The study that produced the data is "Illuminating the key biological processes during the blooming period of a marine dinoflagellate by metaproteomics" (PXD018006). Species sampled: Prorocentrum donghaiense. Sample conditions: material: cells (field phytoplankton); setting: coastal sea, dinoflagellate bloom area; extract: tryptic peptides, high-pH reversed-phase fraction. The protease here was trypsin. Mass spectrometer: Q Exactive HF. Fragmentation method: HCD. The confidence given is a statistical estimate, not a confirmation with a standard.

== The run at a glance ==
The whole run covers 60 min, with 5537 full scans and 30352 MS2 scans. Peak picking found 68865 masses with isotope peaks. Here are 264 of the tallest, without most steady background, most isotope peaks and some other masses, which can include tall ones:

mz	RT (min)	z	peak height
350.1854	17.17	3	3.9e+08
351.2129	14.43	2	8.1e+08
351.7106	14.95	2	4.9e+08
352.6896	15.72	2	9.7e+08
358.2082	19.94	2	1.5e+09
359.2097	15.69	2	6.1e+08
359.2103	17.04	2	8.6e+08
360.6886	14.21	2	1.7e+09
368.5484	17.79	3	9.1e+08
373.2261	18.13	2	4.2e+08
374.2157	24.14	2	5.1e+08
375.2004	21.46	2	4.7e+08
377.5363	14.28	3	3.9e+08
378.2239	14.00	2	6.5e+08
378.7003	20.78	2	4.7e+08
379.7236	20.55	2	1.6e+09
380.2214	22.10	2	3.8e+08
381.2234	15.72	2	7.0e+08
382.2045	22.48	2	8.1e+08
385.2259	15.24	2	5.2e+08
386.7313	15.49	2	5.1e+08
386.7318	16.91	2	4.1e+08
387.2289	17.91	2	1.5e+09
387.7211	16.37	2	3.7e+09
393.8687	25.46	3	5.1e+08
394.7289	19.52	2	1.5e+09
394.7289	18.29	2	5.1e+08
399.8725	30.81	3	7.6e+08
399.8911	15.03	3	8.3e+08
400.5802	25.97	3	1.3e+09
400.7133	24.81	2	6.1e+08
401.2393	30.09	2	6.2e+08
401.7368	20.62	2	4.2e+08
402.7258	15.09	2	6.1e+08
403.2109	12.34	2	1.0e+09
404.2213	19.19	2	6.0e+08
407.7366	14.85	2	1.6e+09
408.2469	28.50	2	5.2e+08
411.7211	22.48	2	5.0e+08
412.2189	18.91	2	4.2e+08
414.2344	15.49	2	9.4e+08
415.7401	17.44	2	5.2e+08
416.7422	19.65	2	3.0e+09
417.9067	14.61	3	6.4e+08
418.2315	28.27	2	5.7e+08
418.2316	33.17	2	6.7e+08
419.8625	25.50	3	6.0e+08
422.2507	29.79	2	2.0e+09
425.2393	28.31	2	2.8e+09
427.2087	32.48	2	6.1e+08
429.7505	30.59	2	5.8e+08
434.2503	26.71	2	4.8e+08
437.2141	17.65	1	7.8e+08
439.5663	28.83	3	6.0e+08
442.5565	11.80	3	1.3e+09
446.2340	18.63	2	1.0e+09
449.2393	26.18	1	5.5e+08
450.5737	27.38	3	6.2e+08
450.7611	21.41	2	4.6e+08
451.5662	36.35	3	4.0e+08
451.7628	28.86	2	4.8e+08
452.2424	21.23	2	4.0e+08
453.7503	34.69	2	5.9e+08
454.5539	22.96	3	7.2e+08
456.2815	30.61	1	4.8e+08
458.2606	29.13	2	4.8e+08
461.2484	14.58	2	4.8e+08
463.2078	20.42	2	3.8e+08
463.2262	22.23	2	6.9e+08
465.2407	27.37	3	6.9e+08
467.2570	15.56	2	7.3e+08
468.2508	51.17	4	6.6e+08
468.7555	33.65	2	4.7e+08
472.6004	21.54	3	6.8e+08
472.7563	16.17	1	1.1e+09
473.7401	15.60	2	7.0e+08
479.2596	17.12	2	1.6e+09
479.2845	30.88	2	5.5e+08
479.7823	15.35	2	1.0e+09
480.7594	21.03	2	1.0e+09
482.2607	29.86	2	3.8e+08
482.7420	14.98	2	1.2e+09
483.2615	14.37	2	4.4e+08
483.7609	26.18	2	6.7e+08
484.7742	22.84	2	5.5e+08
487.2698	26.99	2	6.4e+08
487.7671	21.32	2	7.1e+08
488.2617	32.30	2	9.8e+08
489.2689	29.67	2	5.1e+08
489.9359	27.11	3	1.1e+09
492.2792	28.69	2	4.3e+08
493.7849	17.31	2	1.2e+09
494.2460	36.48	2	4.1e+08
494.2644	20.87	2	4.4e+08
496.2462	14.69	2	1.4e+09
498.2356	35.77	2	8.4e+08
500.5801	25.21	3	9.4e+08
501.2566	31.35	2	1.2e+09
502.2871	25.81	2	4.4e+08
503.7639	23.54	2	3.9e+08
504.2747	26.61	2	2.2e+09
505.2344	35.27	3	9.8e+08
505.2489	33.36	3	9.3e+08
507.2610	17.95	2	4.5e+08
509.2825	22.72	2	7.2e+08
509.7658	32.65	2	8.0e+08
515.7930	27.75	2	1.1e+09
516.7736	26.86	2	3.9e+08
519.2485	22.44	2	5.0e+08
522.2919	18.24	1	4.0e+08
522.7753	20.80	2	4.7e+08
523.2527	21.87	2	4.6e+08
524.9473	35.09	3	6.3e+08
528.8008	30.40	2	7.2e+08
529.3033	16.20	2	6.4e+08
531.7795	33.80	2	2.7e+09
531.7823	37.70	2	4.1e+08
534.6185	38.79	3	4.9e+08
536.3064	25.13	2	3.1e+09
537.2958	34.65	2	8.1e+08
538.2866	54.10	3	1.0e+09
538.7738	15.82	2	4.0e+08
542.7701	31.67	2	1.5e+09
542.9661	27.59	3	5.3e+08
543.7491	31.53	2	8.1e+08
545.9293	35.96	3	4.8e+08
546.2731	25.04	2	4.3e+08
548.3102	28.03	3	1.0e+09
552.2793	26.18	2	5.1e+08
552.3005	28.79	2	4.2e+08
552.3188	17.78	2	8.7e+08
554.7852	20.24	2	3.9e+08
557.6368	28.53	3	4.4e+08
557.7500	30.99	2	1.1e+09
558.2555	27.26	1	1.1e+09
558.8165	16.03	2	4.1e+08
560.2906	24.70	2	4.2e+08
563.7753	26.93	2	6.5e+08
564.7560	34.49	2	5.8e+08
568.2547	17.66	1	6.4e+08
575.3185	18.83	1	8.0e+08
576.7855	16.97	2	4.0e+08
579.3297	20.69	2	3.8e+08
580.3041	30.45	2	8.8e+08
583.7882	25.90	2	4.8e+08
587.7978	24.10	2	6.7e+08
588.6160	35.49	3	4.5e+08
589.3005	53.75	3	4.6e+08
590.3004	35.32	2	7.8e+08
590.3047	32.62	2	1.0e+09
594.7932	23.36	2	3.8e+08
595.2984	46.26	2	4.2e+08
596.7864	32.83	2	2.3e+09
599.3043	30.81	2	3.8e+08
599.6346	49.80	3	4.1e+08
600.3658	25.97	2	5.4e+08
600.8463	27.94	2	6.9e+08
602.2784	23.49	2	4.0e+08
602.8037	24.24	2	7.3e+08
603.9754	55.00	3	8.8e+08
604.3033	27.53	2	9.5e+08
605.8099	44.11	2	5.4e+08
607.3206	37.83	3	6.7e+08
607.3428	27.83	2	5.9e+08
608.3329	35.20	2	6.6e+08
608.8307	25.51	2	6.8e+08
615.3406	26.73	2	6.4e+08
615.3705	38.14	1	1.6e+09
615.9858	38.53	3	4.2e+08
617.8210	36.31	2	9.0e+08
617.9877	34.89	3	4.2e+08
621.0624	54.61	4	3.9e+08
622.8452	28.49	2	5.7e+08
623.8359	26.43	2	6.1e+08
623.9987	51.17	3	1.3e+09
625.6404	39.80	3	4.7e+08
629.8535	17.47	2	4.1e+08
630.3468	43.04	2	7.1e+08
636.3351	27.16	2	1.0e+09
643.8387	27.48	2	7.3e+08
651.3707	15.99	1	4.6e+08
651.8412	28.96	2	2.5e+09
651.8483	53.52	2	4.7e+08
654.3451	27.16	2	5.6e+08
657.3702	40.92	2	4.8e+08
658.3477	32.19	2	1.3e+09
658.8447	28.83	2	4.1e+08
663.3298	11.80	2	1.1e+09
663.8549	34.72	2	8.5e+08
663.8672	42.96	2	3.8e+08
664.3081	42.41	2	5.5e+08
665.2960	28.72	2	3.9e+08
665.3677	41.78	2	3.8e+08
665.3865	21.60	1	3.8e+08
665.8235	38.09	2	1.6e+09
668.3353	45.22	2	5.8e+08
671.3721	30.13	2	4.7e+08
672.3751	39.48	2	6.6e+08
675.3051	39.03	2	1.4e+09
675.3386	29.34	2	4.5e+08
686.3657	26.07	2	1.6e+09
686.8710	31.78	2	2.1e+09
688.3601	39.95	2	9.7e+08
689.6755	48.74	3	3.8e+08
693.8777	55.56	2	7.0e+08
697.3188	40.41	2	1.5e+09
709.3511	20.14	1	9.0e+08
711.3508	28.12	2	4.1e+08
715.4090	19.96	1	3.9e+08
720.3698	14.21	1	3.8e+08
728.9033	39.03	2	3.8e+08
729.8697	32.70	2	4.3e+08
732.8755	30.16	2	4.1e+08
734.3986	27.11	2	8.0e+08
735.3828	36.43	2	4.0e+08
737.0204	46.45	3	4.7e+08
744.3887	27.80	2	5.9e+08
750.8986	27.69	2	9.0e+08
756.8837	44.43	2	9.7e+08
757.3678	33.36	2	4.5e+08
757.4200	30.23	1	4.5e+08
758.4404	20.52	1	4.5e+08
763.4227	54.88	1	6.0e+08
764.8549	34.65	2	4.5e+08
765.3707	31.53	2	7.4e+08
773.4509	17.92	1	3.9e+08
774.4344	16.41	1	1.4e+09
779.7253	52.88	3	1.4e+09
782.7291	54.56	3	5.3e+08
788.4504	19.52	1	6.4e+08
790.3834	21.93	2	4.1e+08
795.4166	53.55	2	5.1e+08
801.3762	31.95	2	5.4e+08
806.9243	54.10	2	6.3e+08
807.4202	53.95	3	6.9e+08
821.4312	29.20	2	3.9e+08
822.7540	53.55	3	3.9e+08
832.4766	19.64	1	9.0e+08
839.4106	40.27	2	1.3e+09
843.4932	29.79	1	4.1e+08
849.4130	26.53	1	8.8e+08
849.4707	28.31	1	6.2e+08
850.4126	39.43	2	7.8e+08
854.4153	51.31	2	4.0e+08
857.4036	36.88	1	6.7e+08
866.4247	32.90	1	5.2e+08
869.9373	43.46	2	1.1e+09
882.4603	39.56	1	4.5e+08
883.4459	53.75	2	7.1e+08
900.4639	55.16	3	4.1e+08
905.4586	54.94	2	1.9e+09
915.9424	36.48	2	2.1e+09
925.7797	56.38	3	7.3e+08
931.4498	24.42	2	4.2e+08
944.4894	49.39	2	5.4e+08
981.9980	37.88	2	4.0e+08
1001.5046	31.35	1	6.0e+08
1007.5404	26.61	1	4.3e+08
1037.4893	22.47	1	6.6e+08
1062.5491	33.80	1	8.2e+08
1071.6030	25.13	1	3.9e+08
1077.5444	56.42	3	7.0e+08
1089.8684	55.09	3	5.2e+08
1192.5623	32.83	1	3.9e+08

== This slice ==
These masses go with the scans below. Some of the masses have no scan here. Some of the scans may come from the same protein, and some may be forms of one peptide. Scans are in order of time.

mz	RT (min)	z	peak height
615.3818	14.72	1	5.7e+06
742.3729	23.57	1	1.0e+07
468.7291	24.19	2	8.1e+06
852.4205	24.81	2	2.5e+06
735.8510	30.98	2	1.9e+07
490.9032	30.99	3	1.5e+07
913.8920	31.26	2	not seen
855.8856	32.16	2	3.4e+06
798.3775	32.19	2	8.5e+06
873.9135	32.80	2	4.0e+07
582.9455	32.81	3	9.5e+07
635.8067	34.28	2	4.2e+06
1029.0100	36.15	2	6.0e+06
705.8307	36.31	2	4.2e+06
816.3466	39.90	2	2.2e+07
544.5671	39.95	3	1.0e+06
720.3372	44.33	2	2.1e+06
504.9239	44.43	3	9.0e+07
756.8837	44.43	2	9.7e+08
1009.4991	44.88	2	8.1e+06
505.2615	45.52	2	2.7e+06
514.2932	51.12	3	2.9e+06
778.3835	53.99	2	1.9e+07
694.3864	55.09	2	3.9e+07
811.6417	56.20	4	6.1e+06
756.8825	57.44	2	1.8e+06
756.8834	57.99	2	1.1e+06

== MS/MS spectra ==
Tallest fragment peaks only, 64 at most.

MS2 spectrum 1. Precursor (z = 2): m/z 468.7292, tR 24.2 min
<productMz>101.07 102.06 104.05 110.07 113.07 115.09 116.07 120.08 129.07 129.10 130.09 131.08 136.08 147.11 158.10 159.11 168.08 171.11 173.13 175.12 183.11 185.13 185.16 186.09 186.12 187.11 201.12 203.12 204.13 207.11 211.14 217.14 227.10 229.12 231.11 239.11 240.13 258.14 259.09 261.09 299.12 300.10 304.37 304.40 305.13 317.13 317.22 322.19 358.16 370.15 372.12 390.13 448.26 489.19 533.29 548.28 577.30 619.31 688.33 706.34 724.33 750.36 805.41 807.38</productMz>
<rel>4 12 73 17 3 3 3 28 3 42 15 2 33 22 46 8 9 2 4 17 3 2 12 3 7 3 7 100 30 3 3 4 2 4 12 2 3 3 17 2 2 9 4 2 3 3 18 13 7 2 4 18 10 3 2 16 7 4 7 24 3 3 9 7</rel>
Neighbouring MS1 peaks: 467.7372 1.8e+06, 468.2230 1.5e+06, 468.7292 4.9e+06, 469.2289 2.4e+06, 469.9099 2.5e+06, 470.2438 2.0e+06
Putative peptide: MVEEMIGK
Estimated probability: 99%
Not ruled out: none
Protein: RRM domain-containing protein (PCOR1329_LOCUS389, A0ABN9PBC6, Prorocentrum cordatum)
Fragment assignments:
102.06 imm(E)
104.05 imm(M)
129.10 y1-H2O
130.09 y1-NH3
147.11 y1
171.11 int(IG)
186.12 y2-H2O
187.11 y2-NH3
201.12 int(VE-CO)
203.12 a2
204.13 y2
229.12 int(VE)
231.11 b2
259.09 int(EE)
261.09 int(EM)
317.22 y3
358.16 int(VEE)
372.12 int(EEM-H2O)
390.13 int(EEM)
448.26 y4
489.19 b4
577.30 y5
688.33 y6-H2O
706.34 y6
805.41 y7

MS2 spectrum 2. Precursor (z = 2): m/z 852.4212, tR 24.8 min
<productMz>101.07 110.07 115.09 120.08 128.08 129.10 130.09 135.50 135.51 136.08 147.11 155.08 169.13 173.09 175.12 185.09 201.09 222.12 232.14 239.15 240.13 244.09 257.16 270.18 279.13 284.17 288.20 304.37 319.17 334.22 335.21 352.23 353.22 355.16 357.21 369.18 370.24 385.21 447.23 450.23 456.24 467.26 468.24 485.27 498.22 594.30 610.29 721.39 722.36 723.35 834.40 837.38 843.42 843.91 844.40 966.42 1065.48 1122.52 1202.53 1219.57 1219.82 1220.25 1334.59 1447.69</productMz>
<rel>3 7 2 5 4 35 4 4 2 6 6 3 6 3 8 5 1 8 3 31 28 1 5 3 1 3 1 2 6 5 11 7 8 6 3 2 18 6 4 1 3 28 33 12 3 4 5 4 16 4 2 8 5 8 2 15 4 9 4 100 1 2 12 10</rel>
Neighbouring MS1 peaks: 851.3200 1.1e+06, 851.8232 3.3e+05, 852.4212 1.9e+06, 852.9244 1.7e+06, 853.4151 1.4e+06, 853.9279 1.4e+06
Putative peptide: QKLDPGVEDQFQSGR
Estimated probability: 99%
Not ruled out: none
Protein: 40S ribosomal protein S8 (PCOR1329_LOCUS50111, A0ABN9UNF4, Prorocentrum cordatum)
Fragment assignments:
101.07 a1
120.08 imm(F)
155.08 int(PG)
175.12 y1
232.14 y2
239.15 b2-H2O
240.13 b2-NH3
244.09 int(DQ)
257.16 b2
319.17 y3
352.23 b3-H2O
353.22 b3-NH3
357.21 int(KLD)
369.18 int(DPGV)
370.24 b3
447.23 y4
467.26 b4-H2O
468.24 b4-NH3
485.27 b4
498.22 int(PGVED)
594.30 y5
610.29 y11 2+
721.39 b7-NH3
722.36 y6
837.38 y7
966.42 y8
1065.48 y9
1122.52 y10
1202.53 y11-NH3
1219.57 y11
1334.59 y12
1447.69 y13

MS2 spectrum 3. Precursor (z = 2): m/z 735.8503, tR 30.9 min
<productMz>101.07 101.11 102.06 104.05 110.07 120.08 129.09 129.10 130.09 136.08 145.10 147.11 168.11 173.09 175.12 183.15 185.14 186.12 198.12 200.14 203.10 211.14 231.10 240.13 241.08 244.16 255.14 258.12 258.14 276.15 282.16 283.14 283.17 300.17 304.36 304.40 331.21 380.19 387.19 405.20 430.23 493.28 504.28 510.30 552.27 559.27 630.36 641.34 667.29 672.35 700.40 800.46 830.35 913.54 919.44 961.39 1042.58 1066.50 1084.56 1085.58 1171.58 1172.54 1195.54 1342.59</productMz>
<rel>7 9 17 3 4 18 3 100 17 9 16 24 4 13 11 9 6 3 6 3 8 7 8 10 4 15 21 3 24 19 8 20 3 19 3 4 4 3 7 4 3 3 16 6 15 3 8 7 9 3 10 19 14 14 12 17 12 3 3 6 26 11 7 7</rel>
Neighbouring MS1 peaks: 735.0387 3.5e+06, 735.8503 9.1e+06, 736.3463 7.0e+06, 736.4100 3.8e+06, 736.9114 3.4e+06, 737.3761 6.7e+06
Putative peptide: KGNPIMYDFEEK
Estimated probability: 99%
Not ruled out: none
Protein: Serine hydroxymethyltransferase (PCOR1329_LOCUS23463, A0ABN9RSZ7, Prorocentrum cordatum)
Fragment assignments:
101.11 a1
102.06 imm(E)
104.05 imm(M)
120.08 imm(F)
129.10 y1-H2O
130.09 y1-NH3
136.08 imm(Y)
147.11 y1
168.11 b2-H2O
183.15 int(PI-CO)
186.12 b2
211.14 int(PI)
258.14 y2-H2O
276.15 y2
282.16 b3-H2O
283.14 b3-NH3
300.17 b3
380.19 b4-NH3
387.19 y3-H2O
405.20 y3
493.28 b5-NH3
510.30 b5
552.27 y4
641.34 b6
667.29 y5
830.35 y6
919.44 b8
961.39 y7
1066.50 b9
1195.54 b10
1342.59 y11

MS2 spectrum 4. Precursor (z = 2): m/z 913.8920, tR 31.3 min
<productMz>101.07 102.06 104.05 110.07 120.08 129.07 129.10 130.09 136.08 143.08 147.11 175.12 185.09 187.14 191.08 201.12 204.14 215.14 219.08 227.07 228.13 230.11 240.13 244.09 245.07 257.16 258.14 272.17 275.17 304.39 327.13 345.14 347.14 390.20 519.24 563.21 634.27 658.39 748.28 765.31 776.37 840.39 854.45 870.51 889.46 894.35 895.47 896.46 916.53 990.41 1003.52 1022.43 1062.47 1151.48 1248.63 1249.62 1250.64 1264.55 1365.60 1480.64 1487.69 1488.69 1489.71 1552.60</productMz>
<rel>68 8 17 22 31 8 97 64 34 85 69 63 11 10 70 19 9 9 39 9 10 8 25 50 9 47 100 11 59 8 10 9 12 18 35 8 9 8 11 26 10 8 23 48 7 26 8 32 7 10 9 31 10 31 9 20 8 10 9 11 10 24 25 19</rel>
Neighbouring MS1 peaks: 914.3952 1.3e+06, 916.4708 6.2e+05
Putative peptide: SMQDTLEKEMDEDQK
Estimated probability: 99%
Not ruled out: none
Protein: Uncharacterized protein (PCOR1329_LOCUS60932, A0ABN9VT98, Prorocentrum cordatum)
Fragment assignments:
101.07 imm(Q)
102.06 imm(E)
104.05 imm(M)
129.10 y1-H2O
130.09 y1-NH3
147.11 y1
187.14 int(TL-CO)
191.08 a2
215.14 int(TL)
219.08 b2
227.07 int(DE-H2O)
244.09 int(QD)
245.07 int(DE)
257.16 y2-H2O
258.14 y2-NH3
275.17 y2
327.13 int(QDT-H2O)
345.14 int(QDT)
347.14 b3
390.20 y3
519.24 y4
563.21 b5
634.27 y5
748.28 y6-NH3
765.31 y6
894.35 y7
1022.43 y8
1062.47 b9
1151.48 y9
1264.55 y10
1365.60 y11
1480.64 y12
1552.60 b13

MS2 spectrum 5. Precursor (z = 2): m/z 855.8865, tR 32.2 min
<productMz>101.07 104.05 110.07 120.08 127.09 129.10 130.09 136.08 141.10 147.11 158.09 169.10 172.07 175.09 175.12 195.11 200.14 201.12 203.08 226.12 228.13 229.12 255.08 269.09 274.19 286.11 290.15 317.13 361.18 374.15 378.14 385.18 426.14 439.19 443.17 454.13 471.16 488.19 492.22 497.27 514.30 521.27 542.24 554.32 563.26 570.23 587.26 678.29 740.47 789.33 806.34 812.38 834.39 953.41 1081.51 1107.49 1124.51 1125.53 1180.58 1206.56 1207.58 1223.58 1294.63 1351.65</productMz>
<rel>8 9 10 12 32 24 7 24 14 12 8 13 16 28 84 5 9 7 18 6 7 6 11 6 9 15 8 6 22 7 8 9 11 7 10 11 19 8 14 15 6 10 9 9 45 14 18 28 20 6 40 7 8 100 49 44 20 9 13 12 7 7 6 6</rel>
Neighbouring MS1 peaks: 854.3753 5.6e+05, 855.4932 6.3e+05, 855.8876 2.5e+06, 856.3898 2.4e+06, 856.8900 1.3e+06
Putative peptide: AMNGNVK[Carbamyl]FQDAMADR
Estimated probability: 90%
Not ruled out: none
Protein: a variant or close relative of phosphoserine phosphatase (PCOR1329_LOCUS36583, A0ABN9T8E8, Prorocentrum cordatum)
Fragment assignments:
101.07 imm(Q)
104.05 imm(M)
120.08 imm(F)
158.09 y1-NH3
172.07 int(NG)
175.09 a2
175.12 y1
203.08 b2
286.11 int(NGN)
290.15 y2
317.13 b3
361.18 y3
374.15 b4
471.16 b5-NH3
488.19 b5
492.22 y4
563.26 y5
570.23 b6-NH3
587.26 b6
678.29 y6
806.34 y7
953.41 y8
1107.49 y9-NH3
1124.51 y9
1206.56 y10-NH3
1223.58 y10

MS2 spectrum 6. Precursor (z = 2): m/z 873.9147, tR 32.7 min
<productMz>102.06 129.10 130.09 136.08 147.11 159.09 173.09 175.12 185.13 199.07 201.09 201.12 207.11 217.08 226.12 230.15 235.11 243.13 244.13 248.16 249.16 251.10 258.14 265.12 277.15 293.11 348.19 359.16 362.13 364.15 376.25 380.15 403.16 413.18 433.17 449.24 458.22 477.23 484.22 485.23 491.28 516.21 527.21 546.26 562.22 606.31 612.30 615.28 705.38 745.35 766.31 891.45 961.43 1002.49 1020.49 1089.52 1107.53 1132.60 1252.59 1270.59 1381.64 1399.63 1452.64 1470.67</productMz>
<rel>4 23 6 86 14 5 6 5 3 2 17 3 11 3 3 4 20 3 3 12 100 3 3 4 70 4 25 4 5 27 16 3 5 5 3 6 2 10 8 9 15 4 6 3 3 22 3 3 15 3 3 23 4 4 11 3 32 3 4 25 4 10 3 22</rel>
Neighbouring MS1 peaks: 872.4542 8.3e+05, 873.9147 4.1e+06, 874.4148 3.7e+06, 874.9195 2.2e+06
Putative peptide: unidentified

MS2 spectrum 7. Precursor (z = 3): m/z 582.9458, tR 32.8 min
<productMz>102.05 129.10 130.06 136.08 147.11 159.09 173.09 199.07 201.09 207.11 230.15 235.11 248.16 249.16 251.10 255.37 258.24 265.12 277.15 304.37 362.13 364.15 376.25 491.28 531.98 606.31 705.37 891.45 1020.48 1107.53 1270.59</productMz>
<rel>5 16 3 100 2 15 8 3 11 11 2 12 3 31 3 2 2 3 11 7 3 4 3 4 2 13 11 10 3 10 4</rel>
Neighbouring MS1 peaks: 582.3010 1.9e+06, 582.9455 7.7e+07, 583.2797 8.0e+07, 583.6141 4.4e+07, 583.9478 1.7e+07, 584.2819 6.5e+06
Putative peptide: unidentified

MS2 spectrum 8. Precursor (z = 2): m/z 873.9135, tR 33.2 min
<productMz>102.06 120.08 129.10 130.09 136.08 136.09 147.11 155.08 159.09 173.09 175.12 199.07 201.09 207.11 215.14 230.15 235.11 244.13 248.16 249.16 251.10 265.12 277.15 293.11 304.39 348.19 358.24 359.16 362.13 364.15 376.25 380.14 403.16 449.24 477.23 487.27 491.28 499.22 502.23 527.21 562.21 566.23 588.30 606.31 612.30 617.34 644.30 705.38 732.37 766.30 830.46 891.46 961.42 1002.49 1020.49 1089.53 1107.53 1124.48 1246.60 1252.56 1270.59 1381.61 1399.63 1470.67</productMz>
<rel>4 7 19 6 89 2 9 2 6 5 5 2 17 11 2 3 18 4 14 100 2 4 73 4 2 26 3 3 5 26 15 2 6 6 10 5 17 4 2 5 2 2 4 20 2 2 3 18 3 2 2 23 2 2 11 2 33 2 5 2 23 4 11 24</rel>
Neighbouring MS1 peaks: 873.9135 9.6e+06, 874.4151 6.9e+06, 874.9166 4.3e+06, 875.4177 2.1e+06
Putative peptide: no reliable match

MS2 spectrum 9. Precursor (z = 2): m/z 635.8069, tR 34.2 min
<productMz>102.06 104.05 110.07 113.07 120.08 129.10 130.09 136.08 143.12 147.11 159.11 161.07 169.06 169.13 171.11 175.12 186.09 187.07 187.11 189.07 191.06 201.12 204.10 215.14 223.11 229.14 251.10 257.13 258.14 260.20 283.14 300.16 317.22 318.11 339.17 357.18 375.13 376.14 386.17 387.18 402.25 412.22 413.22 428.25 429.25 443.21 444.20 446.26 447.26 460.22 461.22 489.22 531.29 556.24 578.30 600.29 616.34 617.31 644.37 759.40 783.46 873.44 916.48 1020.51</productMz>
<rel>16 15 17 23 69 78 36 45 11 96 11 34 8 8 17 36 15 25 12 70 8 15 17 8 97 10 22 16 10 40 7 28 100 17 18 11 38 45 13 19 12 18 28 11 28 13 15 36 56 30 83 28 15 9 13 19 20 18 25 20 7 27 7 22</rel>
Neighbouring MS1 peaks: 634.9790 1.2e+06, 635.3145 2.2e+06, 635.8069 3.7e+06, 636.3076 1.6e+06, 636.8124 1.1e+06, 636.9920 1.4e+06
Putative peptide: SYFNDLEVQR
Estimated probability: 98%
Not ruled out: none
Protein: Carboxypeptidase (PCOR1329_LOCUS70032, A0ABN9WTP7, Prorocentrum cordatum)
Fragment assignments:
102.06 imm(E)
120.08 imm(F)
136.08 imm(Y)
175.12 y1
223.11 a2
251.10 b2
339.17 int(EVQ-H2O)
357.18 int(EVQ)
402.25 y3
531.29 y4
644.37 y5
759.40 y6
873.44 y7
1020.51 y8

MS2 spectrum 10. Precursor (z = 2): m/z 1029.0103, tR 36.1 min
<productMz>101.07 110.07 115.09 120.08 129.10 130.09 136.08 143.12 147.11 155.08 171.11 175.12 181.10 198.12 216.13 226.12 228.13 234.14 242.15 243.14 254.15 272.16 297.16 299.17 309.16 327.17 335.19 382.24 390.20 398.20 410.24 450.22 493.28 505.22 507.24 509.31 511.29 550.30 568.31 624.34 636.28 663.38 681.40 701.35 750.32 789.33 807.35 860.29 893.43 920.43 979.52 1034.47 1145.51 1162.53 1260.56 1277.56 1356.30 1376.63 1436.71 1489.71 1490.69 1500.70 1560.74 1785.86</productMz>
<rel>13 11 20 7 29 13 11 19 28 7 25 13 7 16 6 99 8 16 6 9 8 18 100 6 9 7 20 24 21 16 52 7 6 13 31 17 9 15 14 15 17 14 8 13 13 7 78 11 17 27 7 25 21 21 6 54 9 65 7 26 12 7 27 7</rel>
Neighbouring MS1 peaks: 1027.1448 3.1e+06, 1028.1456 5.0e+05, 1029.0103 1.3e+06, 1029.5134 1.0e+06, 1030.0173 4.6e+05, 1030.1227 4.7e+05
Putative peptide: GLTPQAIVDQNIGNEGDTSK
Estimated probability: 99%
Not ruled out: none
Protein: 3-methyl-2-oxobutanoate dehydrogenase (2-methylpropanoyl-transferring) (PCOR1329_LOCUS2803, A0ABN9PKY0, Prorocentrum cordatum)
Fragment assignments:
101.07 imm(Q)
129.10 y1-H2O
130.09 y1-NH3
143.12 a2
147.11 y1
171.11 b2
198.12 int(PQ-CO)
216.13 y2-H2O
226.12 int(PQ)
228.13 int(NI)
234.14 y2
254.15 b3-H2O
272.16 b3
297.16 int(PQA)
309.16 int(TPQ-H2O)
327.17 int(TPQ)
335.19 y3
398.20 int(TPQA)
410.24 int(PQAI)
450.22 y4
507.24 y5
509.31 int(PQAIV)
550.30 b6-H2O
568.31 b6
624.34 int(PQAIVD)
636.28 y6
663.38 b7-H2O
681.40 b7
750.32 y7
789.33 y8-H2O
807.35 y8
893.43 y17 2+
920.43 y9
1034.47 y10
1145.51 y11-NH3
1162.53 y11
1277.56 y12
1376.63 y13
1489.71 y14
1560.74 y15
1785.86 y17

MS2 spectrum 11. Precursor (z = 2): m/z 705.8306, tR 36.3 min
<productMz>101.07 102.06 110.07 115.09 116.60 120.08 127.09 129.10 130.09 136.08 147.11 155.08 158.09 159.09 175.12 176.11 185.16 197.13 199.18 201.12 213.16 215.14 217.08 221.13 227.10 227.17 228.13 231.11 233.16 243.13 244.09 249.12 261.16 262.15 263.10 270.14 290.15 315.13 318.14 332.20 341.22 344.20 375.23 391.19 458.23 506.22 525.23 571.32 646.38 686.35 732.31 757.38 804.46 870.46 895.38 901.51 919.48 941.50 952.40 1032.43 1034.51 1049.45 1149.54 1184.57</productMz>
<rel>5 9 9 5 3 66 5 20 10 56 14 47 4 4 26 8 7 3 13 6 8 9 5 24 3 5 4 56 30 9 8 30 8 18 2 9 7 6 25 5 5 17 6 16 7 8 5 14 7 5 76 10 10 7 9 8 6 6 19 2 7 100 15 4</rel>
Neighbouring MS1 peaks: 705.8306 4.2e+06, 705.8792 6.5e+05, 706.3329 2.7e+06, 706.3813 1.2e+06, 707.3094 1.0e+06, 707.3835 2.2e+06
Putative peptide: FTIPGYPEDESR
Estimated probability: 99%
Not ruled out: none
Protein: Eukaryotic translation initiation factor 4E (PCOR1329_LOCUS72948, A0ABN9X313, Prorocentrum cordatum)
Fragment assignments:
102.06 imm(E)
120.08 imm(F)
127.09 int(PG-CO)
136.08 imm(Y)
155.08 int(PG)
158.09 y1-NH3
175.12 y1
197.13 int(TI-H2O)
215.14 int(TI)
217.08 int(ES)
221.13 a2
227.10 int(PE)
231.11 b2-H2O
249.12 b2
262.15 y2
318.14 int(PGY)
344.20 b3-H2O
391.19 y3
506.22 y4
525.23 y9 2+
732.31 y6
895.38 y7
952.40 y8
1032.43 y9-NH3
1049.45 y9

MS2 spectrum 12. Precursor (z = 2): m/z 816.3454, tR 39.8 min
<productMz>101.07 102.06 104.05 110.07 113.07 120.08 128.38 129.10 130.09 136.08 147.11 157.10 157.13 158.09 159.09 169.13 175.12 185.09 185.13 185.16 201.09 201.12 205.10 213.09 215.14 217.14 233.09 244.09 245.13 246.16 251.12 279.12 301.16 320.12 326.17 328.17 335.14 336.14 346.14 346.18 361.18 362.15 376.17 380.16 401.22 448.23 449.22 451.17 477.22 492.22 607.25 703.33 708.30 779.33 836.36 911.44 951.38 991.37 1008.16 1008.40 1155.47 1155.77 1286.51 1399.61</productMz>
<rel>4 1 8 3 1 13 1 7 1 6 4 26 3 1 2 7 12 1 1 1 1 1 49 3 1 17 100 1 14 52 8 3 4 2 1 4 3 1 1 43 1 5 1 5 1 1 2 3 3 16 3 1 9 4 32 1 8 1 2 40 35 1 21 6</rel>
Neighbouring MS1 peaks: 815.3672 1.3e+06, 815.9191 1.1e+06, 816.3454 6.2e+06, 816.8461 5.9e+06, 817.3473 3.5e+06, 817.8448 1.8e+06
Putative peptide: TMIMFGDGATDMDAR
Estimated probability: 99%
Not ruled out: none
Protein: phosphoserine phosphatase (PCOR1329_LOCUS36583, A0ABN9T8E8, Prorocentrum cordatum)
Fragment assignments:
104.05 imm(M)
120.08 imm(F)
158.09 y1-NH3
175.12 y1
205.10 a2
217.14 int(MI-CO)
233.09 b2
244.09 int(DGA)
245.13 int(MI)
246.16 y2
251.12 int(MF-CO)
279.12 int(MF)
320.12 int(FGD)
328.17 b3-H2O
336.14 int(MFG)
346.18 b3
361.18 y3
376.17 int(MIM)
449.22 a4
451.17 int(MFGD)
477.22 b4
492.22 y4
607.25 y5
708.30 y6
779.33 y7
836.36 y8
951.38 y9
991.37 y10-NH3
1008.40 y10
1155.47 y11
1286.51 y12
1399.61 y13

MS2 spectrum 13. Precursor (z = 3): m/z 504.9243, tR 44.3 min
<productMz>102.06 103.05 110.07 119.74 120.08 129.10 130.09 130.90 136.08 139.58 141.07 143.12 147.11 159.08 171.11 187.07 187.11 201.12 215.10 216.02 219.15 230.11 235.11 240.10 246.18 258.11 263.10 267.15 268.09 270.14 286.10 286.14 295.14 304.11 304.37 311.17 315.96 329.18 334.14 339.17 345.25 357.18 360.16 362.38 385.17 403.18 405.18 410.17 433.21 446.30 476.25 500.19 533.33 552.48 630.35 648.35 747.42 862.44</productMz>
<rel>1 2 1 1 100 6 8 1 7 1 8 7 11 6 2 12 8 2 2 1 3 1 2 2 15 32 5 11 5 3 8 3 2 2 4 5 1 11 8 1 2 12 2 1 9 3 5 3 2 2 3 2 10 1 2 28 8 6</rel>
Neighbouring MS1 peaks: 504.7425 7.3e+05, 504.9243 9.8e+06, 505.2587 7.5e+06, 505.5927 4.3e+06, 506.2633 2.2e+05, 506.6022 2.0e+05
Putative peptide: ADAVFFDVDSTVVK
Estimated probability: 99%
Not ruled out: none
Protein: phosphoserine phosphatase (PCOR1329_LOCUS36583, A0ABN9T8E8, Prorocentrum cordatum)
Fragment assignments:
120.08 imm(F)
129.10 y1-H2O
130.09 y1-NH3
143.12 int(AV-CO)
147.11 y1
159.08 a2
171.11 int(AV)
187.07 b2
187.11 int(DV-CO)
201.12 int(TV)
215.10 int(DV)
230.11 a3
235.11 int(FD-CO)
240.10 b3-H2O
246.18 y2
258.11 b3
263.10 int(FD)
267.15 int(FF-CO)
286.10 int(DST-H2O)
295.14 int(FF)
304.11 int(DST)
329.18 a4
339.17 b4-H2O
345.25 y3
357.18 b4
403.18 int(VDST)
410.17 int(FFD)
433.21 int(DAVF)
446.30 y4
533.33 y5
630.35 y6-H2O
648.35 y6
747.42 y7
862.44 y8

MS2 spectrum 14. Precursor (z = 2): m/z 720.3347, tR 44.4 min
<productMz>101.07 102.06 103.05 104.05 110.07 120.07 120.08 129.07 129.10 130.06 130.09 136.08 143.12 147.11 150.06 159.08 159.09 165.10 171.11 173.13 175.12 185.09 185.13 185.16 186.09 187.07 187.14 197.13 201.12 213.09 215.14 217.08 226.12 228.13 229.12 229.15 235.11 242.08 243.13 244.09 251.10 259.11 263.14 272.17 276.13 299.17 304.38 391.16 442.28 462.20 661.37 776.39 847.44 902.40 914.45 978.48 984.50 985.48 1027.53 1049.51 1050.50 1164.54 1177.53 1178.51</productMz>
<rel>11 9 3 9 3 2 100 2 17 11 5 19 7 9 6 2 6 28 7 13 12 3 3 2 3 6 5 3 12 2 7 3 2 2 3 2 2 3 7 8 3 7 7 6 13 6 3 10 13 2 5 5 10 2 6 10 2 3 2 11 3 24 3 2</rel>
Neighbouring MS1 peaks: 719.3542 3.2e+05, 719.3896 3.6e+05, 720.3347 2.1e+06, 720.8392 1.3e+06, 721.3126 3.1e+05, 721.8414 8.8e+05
Putative peptide: FQDAMADRLELM
Estimated probability: 99%
Not ruled out: none
Protein: phosphoserine phosphatase (PCOR1329_LOCUS36583, A0ABN9T8E8, Prorocentrum cordatum) (or a close relative)
Fragment assignments:
101.07 imm(Q)
102.06 imm(E)
104.05 imm(M)
120.08 imm(F)
150.06 y1
159.08 int(DA-CO)
187.07 int(DA)
215.14 int(LE-CO)
243.13 int(LE)
244.09 int(QD)
259.11 b2-NH3
263.14 y2
276.13 b2
391.16 b3
462.20 b4
661.37 y5
776.39 y6
978.48 y8
1049.51 y9
1164.54 y10
1177.53 b10

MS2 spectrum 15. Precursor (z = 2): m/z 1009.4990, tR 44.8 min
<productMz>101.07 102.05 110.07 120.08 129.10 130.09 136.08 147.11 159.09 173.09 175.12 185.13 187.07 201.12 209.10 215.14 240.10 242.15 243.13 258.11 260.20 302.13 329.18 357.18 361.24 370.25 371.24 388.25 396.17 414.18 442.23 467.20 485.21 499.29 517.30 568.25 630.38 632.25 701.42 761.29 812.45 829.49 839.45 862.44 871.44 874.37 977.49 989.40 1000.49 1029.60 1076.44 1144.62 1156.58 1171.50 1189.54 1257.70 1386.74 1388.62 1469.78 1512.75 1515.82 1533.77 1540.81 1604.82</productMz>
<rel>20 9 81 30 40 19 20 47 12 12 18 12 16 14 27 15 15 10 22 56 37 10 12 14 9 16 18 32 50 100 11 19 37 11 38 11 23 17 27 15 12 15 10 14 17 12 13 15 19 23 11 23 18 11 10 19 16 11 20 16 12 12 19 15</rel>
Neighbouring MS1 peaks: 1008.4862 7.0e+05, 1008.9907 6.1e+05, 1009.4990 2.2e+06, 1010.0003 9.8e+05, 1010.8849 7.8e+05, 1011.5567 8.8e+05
Putative peptide: not identified

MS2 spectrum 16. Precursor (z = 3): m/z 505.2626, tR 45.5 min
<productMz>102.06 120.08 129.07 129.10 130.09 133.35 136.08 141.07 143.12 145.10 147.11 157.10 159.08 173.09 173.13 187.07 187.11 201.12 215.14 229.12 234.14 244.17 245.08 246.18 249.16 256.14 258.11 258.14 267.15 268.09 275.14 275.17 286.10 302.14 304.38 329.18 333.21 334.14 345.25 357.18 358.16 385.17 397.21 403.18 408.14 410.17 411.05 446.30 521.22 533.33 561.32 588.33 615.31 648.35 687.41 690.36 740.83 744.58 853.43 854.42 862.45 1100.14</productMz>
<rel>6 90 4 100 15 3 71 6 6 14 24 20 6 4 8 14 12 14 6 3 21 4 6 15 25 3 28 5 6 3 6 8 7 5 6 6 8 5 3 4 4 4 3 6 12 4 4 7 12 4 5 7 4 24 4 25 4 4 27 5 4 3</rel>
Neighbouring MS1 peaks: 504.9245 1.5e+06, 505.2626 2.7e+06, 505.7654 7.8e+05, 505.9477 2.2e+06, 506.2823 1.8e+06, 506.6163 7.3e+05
Putative peptide: ADAVFFDVDSTVVK picked at isotope +1
Estimated probability: 90%
Not ruled out: none
Protein: phosphoserine phosphatase (PCOR1329_LOCUS36583, A0ABN9T8E8, Prorocentrum cordatum)
Fragment assignments:
120.08 imm(F)
129.10 y1-H2O
130.09 y1-NH3
147.11 y1
159.08 a2
173.13 y3 2+
187.07 b2
215.14 y4-NH3 2+
246.18 y2
258.11 b3
302.14 int(VDS)
329.18 a4
345.25 y3
357.18 b4
403.18 int(VDST)
410.17 int(FFD)
446.30 y4
533.33 y5
648.35 y6
862.45 y8

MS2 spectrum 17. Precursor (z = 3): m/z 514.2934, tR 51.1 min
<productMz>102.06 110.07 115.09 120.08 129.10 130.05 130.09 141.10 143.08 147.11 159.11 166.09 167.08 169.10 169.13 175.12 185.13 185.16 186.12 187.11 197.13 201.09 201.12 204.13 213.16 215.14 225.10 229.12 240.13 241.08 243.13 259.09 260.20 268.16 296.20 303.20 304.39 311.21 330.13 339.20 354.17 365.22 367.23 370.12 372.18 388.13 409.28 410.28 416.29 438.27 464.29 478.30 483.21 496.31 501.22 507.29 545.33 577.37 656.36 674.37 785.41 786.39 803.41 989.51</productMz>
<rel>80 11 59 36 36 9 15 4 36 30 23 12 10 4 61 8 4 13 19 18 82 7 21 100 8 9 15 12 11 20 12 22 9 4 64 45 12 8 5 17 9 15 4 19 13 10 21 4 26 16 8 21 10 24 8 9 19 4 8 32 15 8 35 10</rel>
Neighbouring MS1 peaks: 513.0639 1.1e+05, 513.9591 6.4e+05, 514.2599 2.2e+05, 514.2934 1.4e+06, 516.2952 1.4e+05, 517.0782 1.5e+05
Putative peptide: AAPVVLSVEEELVGK picked at isotope +1
Estimated probability: 99%
Not ruled out: none
Protein: RRM domain-containing protein (PCOR1329_LOCUS389, A0ABN9PBC6, Prorocentrum cordatum)
Fragment assignments:
102.06 imm(E)
115.09 a2
129.10 y1-H2O
130.09 y1-NH3
143.08 b2
147.11 y1
186.12 y2-H2O
187.11 y2-NH3
204.13 y2
240.13 b3
268.16 int(APV)
296.20 int(PVV)
303.20 y3
311.21 a4
339.20 b4
354.17 int(EEL-H2O)
367.23 int(APVV)
370.12 int(EEE-H2O)
372.18 int(EEL)
388.13 int(EEE)
409.28 int(PVVL)
416.29 y4
438.27 b5
496.31 int(PVVLS)
501.22 int(EEEL)
545.33 y5
656.36 y6-H2O
674.37 y6
785.41 y7-H2O
786.39 y7-NH3
803.41 y7
989.51 y9

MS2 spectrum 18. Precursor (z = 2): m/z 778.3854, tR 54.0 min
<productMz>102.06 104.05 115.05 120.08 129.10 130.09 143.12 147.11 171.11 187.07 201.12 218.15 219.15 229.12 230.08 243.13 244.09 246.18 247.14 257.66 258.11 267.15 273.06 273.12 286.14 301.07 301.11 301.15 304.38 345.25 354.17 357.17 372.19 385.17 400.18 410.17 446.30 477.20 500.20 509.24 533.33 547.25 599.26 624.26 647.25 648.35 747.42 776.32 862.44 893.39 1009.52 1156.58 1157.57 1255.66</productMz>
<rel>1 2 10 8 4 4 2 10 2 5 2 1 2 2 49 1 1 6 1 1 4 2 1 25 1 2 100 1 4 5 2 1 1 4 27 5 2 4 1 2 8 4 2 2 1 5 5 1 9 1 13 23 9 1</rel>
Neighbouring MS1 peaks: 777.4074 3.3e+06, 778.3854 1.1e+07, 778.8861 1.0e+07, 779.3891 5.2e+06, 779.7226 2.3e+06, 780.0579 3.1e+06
Relative to scan 13, this peptide measures about 43.01 Da heavier. The peaks in common include that scan's y1, y2, y3, y4, y5, y6, y7 and y8. Shifted by that mass: scan 13's b2 to 230.08, b3 to 301.11, b4 to 400.18.
Putative peptide: [Carbamyl]-ADAVFFDVDSTVVK
Estimated probability: 90%
Not ruled out: none
Protein: phosphoserine phosphatase (PCOR1329_LOCUS36583, A0ABN9T8E8, Prorocentrum cordatum)
Fragment assignments:
115.05 b1
120.08 imm(F)
129.10 y1-H2O
130.09 y1-NH3
143.12 int(AV-CO)
147.11 y1
171.11 int(AV)
187.07 int(DA)
201.12 int(TV)
219.15 int(VF-CO)
230.08 b2
246.18 y2
247.14 int(VF)
273.12 a3
286.14 int(DAV)
301.11 b3
345.25 y3
372.19 a4
400.18 b4
410.17 int(FFD)
446.30 y4
477.20 int(FDVD)
509.24 int(VFFD)
533.33 y5
547.25 b5
648.35 y6
747.42 y7
862.44 y8
1009.52 y9
1156.58 y10
1255.66 y11

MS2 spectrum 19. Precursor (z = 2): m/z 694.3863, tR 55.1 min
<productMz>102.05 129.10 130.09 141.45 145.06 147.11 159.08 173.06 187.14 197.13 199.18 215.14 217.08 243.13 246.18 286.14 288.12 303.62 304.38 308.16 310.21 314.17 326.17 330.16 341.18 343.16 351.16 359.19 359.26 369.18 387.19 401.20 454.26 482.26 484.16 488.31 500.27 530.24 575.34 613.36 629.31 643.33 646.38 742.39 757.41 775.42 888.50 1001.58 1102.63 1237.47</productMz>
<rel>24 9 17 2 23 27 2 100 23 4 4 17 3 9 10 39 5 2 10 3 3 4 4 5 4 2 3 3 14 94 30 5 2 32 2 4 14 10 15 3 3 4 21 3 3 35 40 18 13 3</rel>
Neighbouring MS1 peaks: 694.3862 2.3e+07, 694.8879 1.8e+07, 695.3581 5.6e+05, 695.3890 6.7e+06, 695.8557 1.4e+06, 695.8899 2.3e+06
Putative peptide: [Carbamyl]-ELTLLEASELVK
Estimated probability: 90%
Not ruled out: none
Protein: Uncharacterized protein (PCOR1329_LOCUS930, A0ABN9PD37, Prorocentrum cordatum)
Fragment assignments:
102.05 imm(E)
129.10 y1-H2O
130.09 y1-NH3
145.06 a1
147.11 y1
159.08 int(AS)
173.06 b1
187.14 int(LT-CO)
197.13 int(LT-H2O)
215.14 int(LT)
217.08 int(SE)
243.13 int(LE)
246.18 y2
286.14 b2
288.12 int(EAS)
314.17 int(LEA)
330.16 int(SEL)
359.19 a3
359.26 y3
369.18 b3-H2O
387.19 b3
401.20 int(LEAS)
482.26 b4-H2O
488.31 y4
500.27 b4
575.34 y5
613.36 b5
646.38 y6
742.39 b6
757.41 y7-H2O
775.42 y7
888.50 y8
1001.58 y9
1102.63 y10

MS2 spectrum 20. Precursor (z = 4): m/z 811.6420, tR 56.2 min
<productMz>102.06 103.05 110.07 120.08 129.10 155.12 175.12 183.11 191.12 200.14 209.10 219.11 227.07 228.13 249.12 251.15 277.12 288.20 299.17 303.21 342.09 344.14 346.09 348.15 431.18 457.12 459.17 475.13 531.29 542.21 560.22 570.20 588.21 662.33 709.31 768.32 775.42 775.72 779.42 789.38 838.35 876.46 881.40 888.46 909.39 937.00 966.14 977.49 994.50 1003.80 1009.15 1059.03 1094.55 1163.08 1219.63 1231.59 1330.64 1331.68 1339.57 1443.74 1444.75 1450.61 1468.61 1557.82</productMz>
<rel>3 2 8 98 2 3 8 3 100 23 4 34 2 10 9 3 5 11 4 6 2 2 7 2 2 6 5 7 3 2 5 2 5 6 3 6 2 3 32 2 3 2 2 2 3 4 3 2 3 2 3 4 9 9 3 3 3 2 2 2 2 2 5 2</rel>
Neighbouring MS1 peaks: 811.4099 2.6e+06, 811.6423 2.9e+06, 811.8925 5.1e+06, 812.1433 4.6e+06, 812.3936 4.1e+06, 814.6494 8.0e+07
Putative peptide: AFEDDDIIHAEDTVDPVRDINTIM[Oxidation]AE[Methyl]LR
Estimated probability: 25%
Not ruled out: AFEDDDIIHAEDTVDPVRD[Methyl]INTIM[Oxidation]AELR (10%); another sequence or form (65%)
Protein: Obg-like ATPase 1 (PCOR1329_LOCUS53006, A0ABN9UZ77, Prorocentrum cordatum), if the peptide is right
Fragment assignments, assuming the first:
102.06 imm(E)
110.07 imm(H)
120.08 imm(F)
175.12 y1
191.12 a2
200.14 int(IN-CO)
209.10 int(HA)
219.11 b2
228.13 int(IN)
249.12 int(FE-CO)
251.15 int(IH)
277.12 int(FE)
288.20 y2
344.14 int(DDI)
346.09 int(DDD)
348.15 b3
431.18 int(DTVD)
459.17 int(DDDI)
475.13 int(EDDD)
775.72 y20 3+
779.42 y13 2+
937.00 y16 2+
966.14 y25 3+
994.50 y17 2+
1009.15 y26 3+
1059.03 y18 2+
1094.55 y19 2+
1163.08 y20 2+
1219.63 y21 2+

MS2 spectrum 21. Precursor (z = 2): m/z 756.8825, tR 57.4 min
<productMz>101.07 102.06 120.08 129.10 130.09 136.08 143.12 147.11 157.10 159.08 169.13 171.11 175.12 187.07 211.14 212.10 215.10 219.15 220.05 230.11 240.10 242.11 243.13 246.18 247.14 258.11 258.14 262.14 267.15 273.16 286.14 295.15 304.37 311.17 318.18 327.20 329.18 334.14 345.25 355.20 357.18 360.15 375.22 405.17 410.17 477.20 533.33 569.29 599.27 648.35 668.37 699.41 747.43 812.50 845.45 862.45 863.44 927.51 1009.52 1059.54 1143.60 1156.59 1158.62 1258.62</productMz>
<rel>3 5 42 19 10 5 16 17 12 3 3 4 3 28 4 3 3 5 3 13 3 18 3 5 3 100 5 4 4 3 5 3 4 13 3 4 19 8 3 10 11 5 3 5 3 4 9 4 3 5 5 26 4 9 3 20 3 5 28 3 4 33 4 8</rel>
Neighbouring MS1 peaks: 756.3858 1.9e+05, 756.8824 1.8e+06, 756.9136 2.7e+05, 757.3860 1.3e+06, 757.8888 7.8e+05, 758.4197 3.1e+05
Same neutral mass as scan 13, in a different charge state, but 13 min later. Shared peaks include scan 13's b4, y1, y2, y3, y5, y6, y7 and y8.
Putative peptide: ADAVFFDVDSTVVK
Estimated probability: 99%
Not ruled out: none
Protein: phosphoserine phosphatase (PCOR1329_LOCUS36583, A0ABN9T8E8, Prorocentrum cordatum)
Fragment assignments:
120.08 imm(F)
129.10 y1-H2O
130.09 y1-NH3
143.12 int(AV-CO)
147.11 y1
159.08 a2
171.11 int(AV)
187.07 b2
215.10 int(DV)
219.15 int(VF-CO)
230.11 a3
240.10 b3-H2O
246.18 y2
247.14 int(VF)
258.11 b3
267.15 int(FF-CO)
286.14 int(DAV)
295.15 int(FF)
318.18 int(AVF)
329.18 a4
345.25 y3
357.18 b4
410.17 int(FFD)
477.20 int(FDVD)
533.33 y5
648.35 y6
747.43 y7
862.45 y8
1009.52 y9
1156.59 y10

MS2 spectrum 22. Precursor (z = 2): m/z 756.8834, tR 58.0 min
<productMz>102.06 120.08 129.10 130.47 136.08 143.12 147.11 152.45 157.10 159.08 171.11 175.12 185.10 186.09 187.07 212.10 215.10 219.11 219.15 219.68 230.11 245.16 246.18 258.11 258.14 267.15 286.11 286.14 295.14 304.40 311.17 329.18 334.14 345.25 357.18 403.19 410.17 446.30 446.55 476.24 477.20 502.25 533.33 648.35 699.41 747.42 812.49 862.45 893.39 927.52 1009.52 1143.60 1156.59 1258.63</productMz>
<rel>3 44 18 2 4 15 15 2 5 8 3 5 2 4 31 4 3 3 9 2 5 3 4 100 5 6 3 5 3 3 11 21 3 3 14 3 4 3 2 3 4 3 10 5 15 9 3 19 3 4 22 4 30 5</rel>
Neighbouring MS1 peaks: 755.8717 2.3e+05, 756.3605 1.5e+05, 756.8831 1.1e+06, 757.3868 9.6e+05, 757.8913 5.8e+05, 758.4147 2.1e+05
The same neutral mass as scan 13, in a different charge state, but 14 min later. The peaks in common include that scan's y1, y2, y3, y4, y5, y6, y7 and y8.
Putative peptide: ADAVFFDVDSTVVK
Estimated probability: 99%
Not ruled out: none
Protein: phosphoserine phosphatase (PCOR1329_LOCUS36583, A0ABN9T8E8, Prorocentrum cordatum)
Fragment assignments:
120.08 imm(F)
129.10 y1-H2O
143.12 int(AV-CO)
147.11 y1
159.08 a2
171.11 int(AV)
187.07 b2
215.10 int(DV)
230.11 a3
246.18 y2
258.11 b3
267.15 int(FF-CO)
286.14 int(DAV)
295.14 int(FF)
329.18 a4
345.25 y3
357.18 b4
410.17 int(FFD)
446.30 y4
477.20 int(FDVD)
533.33 y5
648.35 y6
747.42 y7
862.45 y8
1009.52 y9
1156.59 y10

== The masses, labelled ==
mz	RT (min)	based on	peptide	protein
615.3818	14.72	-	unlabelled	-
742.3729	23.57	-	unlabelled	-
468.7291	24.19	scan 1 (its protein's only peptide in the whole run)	MVEEMIGK	RRM domain-containing protein (A0ABN9PBC6) (rests on one peptide)
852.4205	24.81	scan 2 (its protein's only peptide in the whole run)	QKLDPGVEDQFQSGR	40S ribosomal protein S8 (A0ABN9UNF4) (rests on one peptide)
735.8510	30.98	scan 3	KGNPIMYDFEEK	Serine hydroxymethyltransferase (A0ABN9RSZ7)
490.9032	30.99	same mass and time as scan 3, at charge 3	KGNPIMYDFEEK	Serine hydroxymethyltransferase (A0ABN9RSZ7)
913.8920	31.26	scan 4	SMQDTLEKEMDEDQK	Uncharacterized protein (A0ABN9VT98)
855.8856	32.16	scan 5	AMNGNVK[Carbamyl]FQDAMADR	a variant or close relative of phosphoserine phosphatase (A0ABN9T8E8)
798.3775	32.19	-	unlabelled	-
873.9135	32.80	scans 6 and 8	unlabelled	-
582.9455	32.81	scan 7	unlabelled	-
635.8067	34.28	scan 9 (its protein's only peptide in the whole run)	SYFNDLEVQR	Carboxypeptidase (A0ABN9WTP7) (rests on one peptide)
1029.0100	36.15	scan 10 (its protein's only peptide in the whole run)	GLTPQAIVDQNIGNEGDTSK	3-methyl-2-oxobutanoate dehydrogenase (2-methylpropanoyl-transferring) (A0ABN9PKY0) (rests on one peptide)
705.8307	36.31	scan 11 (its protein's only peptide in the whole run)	FTIPGYPEDESR	Eukaryotic translation initiation factor 4E (A0ABN9X313) (rests on one peptide)
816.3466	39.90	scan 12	TMIMFGDGATDMDAR	phosphoserine phosphatase (A0ABN9T8E8)
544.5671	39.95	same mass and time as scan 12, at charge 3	TMIMFGDGATDMDAR	phosphoserine phosphatase (A0ABN9T8E8)
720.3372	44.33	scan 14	FQDAMADRLELM	phosphoserine phosphatase (A0ABN9T8E8) (or a close relative)
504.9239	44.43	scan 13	ADAVFFDVDSTVVK	phosphoserine phosphatase (A0ABN9T8E8)
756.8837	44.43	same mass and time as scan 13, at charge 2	ADAVFFDVDSTVVK	phosphoserine phosphatase (A0ABN9T8E8)
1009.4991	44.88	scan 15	unlabelled	-
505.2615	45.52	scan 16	ADAVFFDVDSTVVK picked at isotope +1	phosphoserine phosphatase (A0ABN9T8E8)
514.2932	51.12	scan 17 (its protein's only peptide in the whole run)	AAPVVLSVEEELVGK picked at isotope +1	RRM domain-containing protein (A0ABN9PBC6) (rests on one peptide)
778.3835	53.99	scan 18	[Carbamyl]-ADAVFFDVDSTVVK	phosphoserine phosphatase (A0ABN9T8E8)
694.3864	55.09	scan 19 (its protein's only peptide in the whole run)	[Carbamyl]-ELTLLEASELVK	Uncharacterized protein (A0ABN9PD37) (rests on one peptide)
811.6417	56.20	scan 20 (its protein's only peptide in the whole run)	AFEDDDIIHAEDTVDPVRDINTIM[Oxidation]AE[Methyl]LR (only a guess)	Obg-like ATPase 1 (A0ABN9UZ77), if the peptide is right (rests on one peptide)
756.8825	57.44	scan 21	ADAVFFDVDSTVVK	phosphoserine phosphatase (A0ABN9T8E8)
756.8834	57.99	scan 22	ADAVFFDVDSTVVK	phosphoserine phosphatase (A0ABN9T8E8)

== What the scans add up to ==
- Scans 1 and 17: 2 peptides of RRM domain-containing protein (PCOR1329_LOCUS389, A0ABN9PBC6, Prorocentrum cordatum). These scans cover residues 14-28 and 161-168 of its 646 residues.
- Scans 5, 12, 13, 14, 16, 18, 21 and 22: 4 peptides of phosphoserine phosphatase (PCOR1329_LOCUS36583, A0ABN9T8E8, Prorocentrum cordatum) or of its close relatives.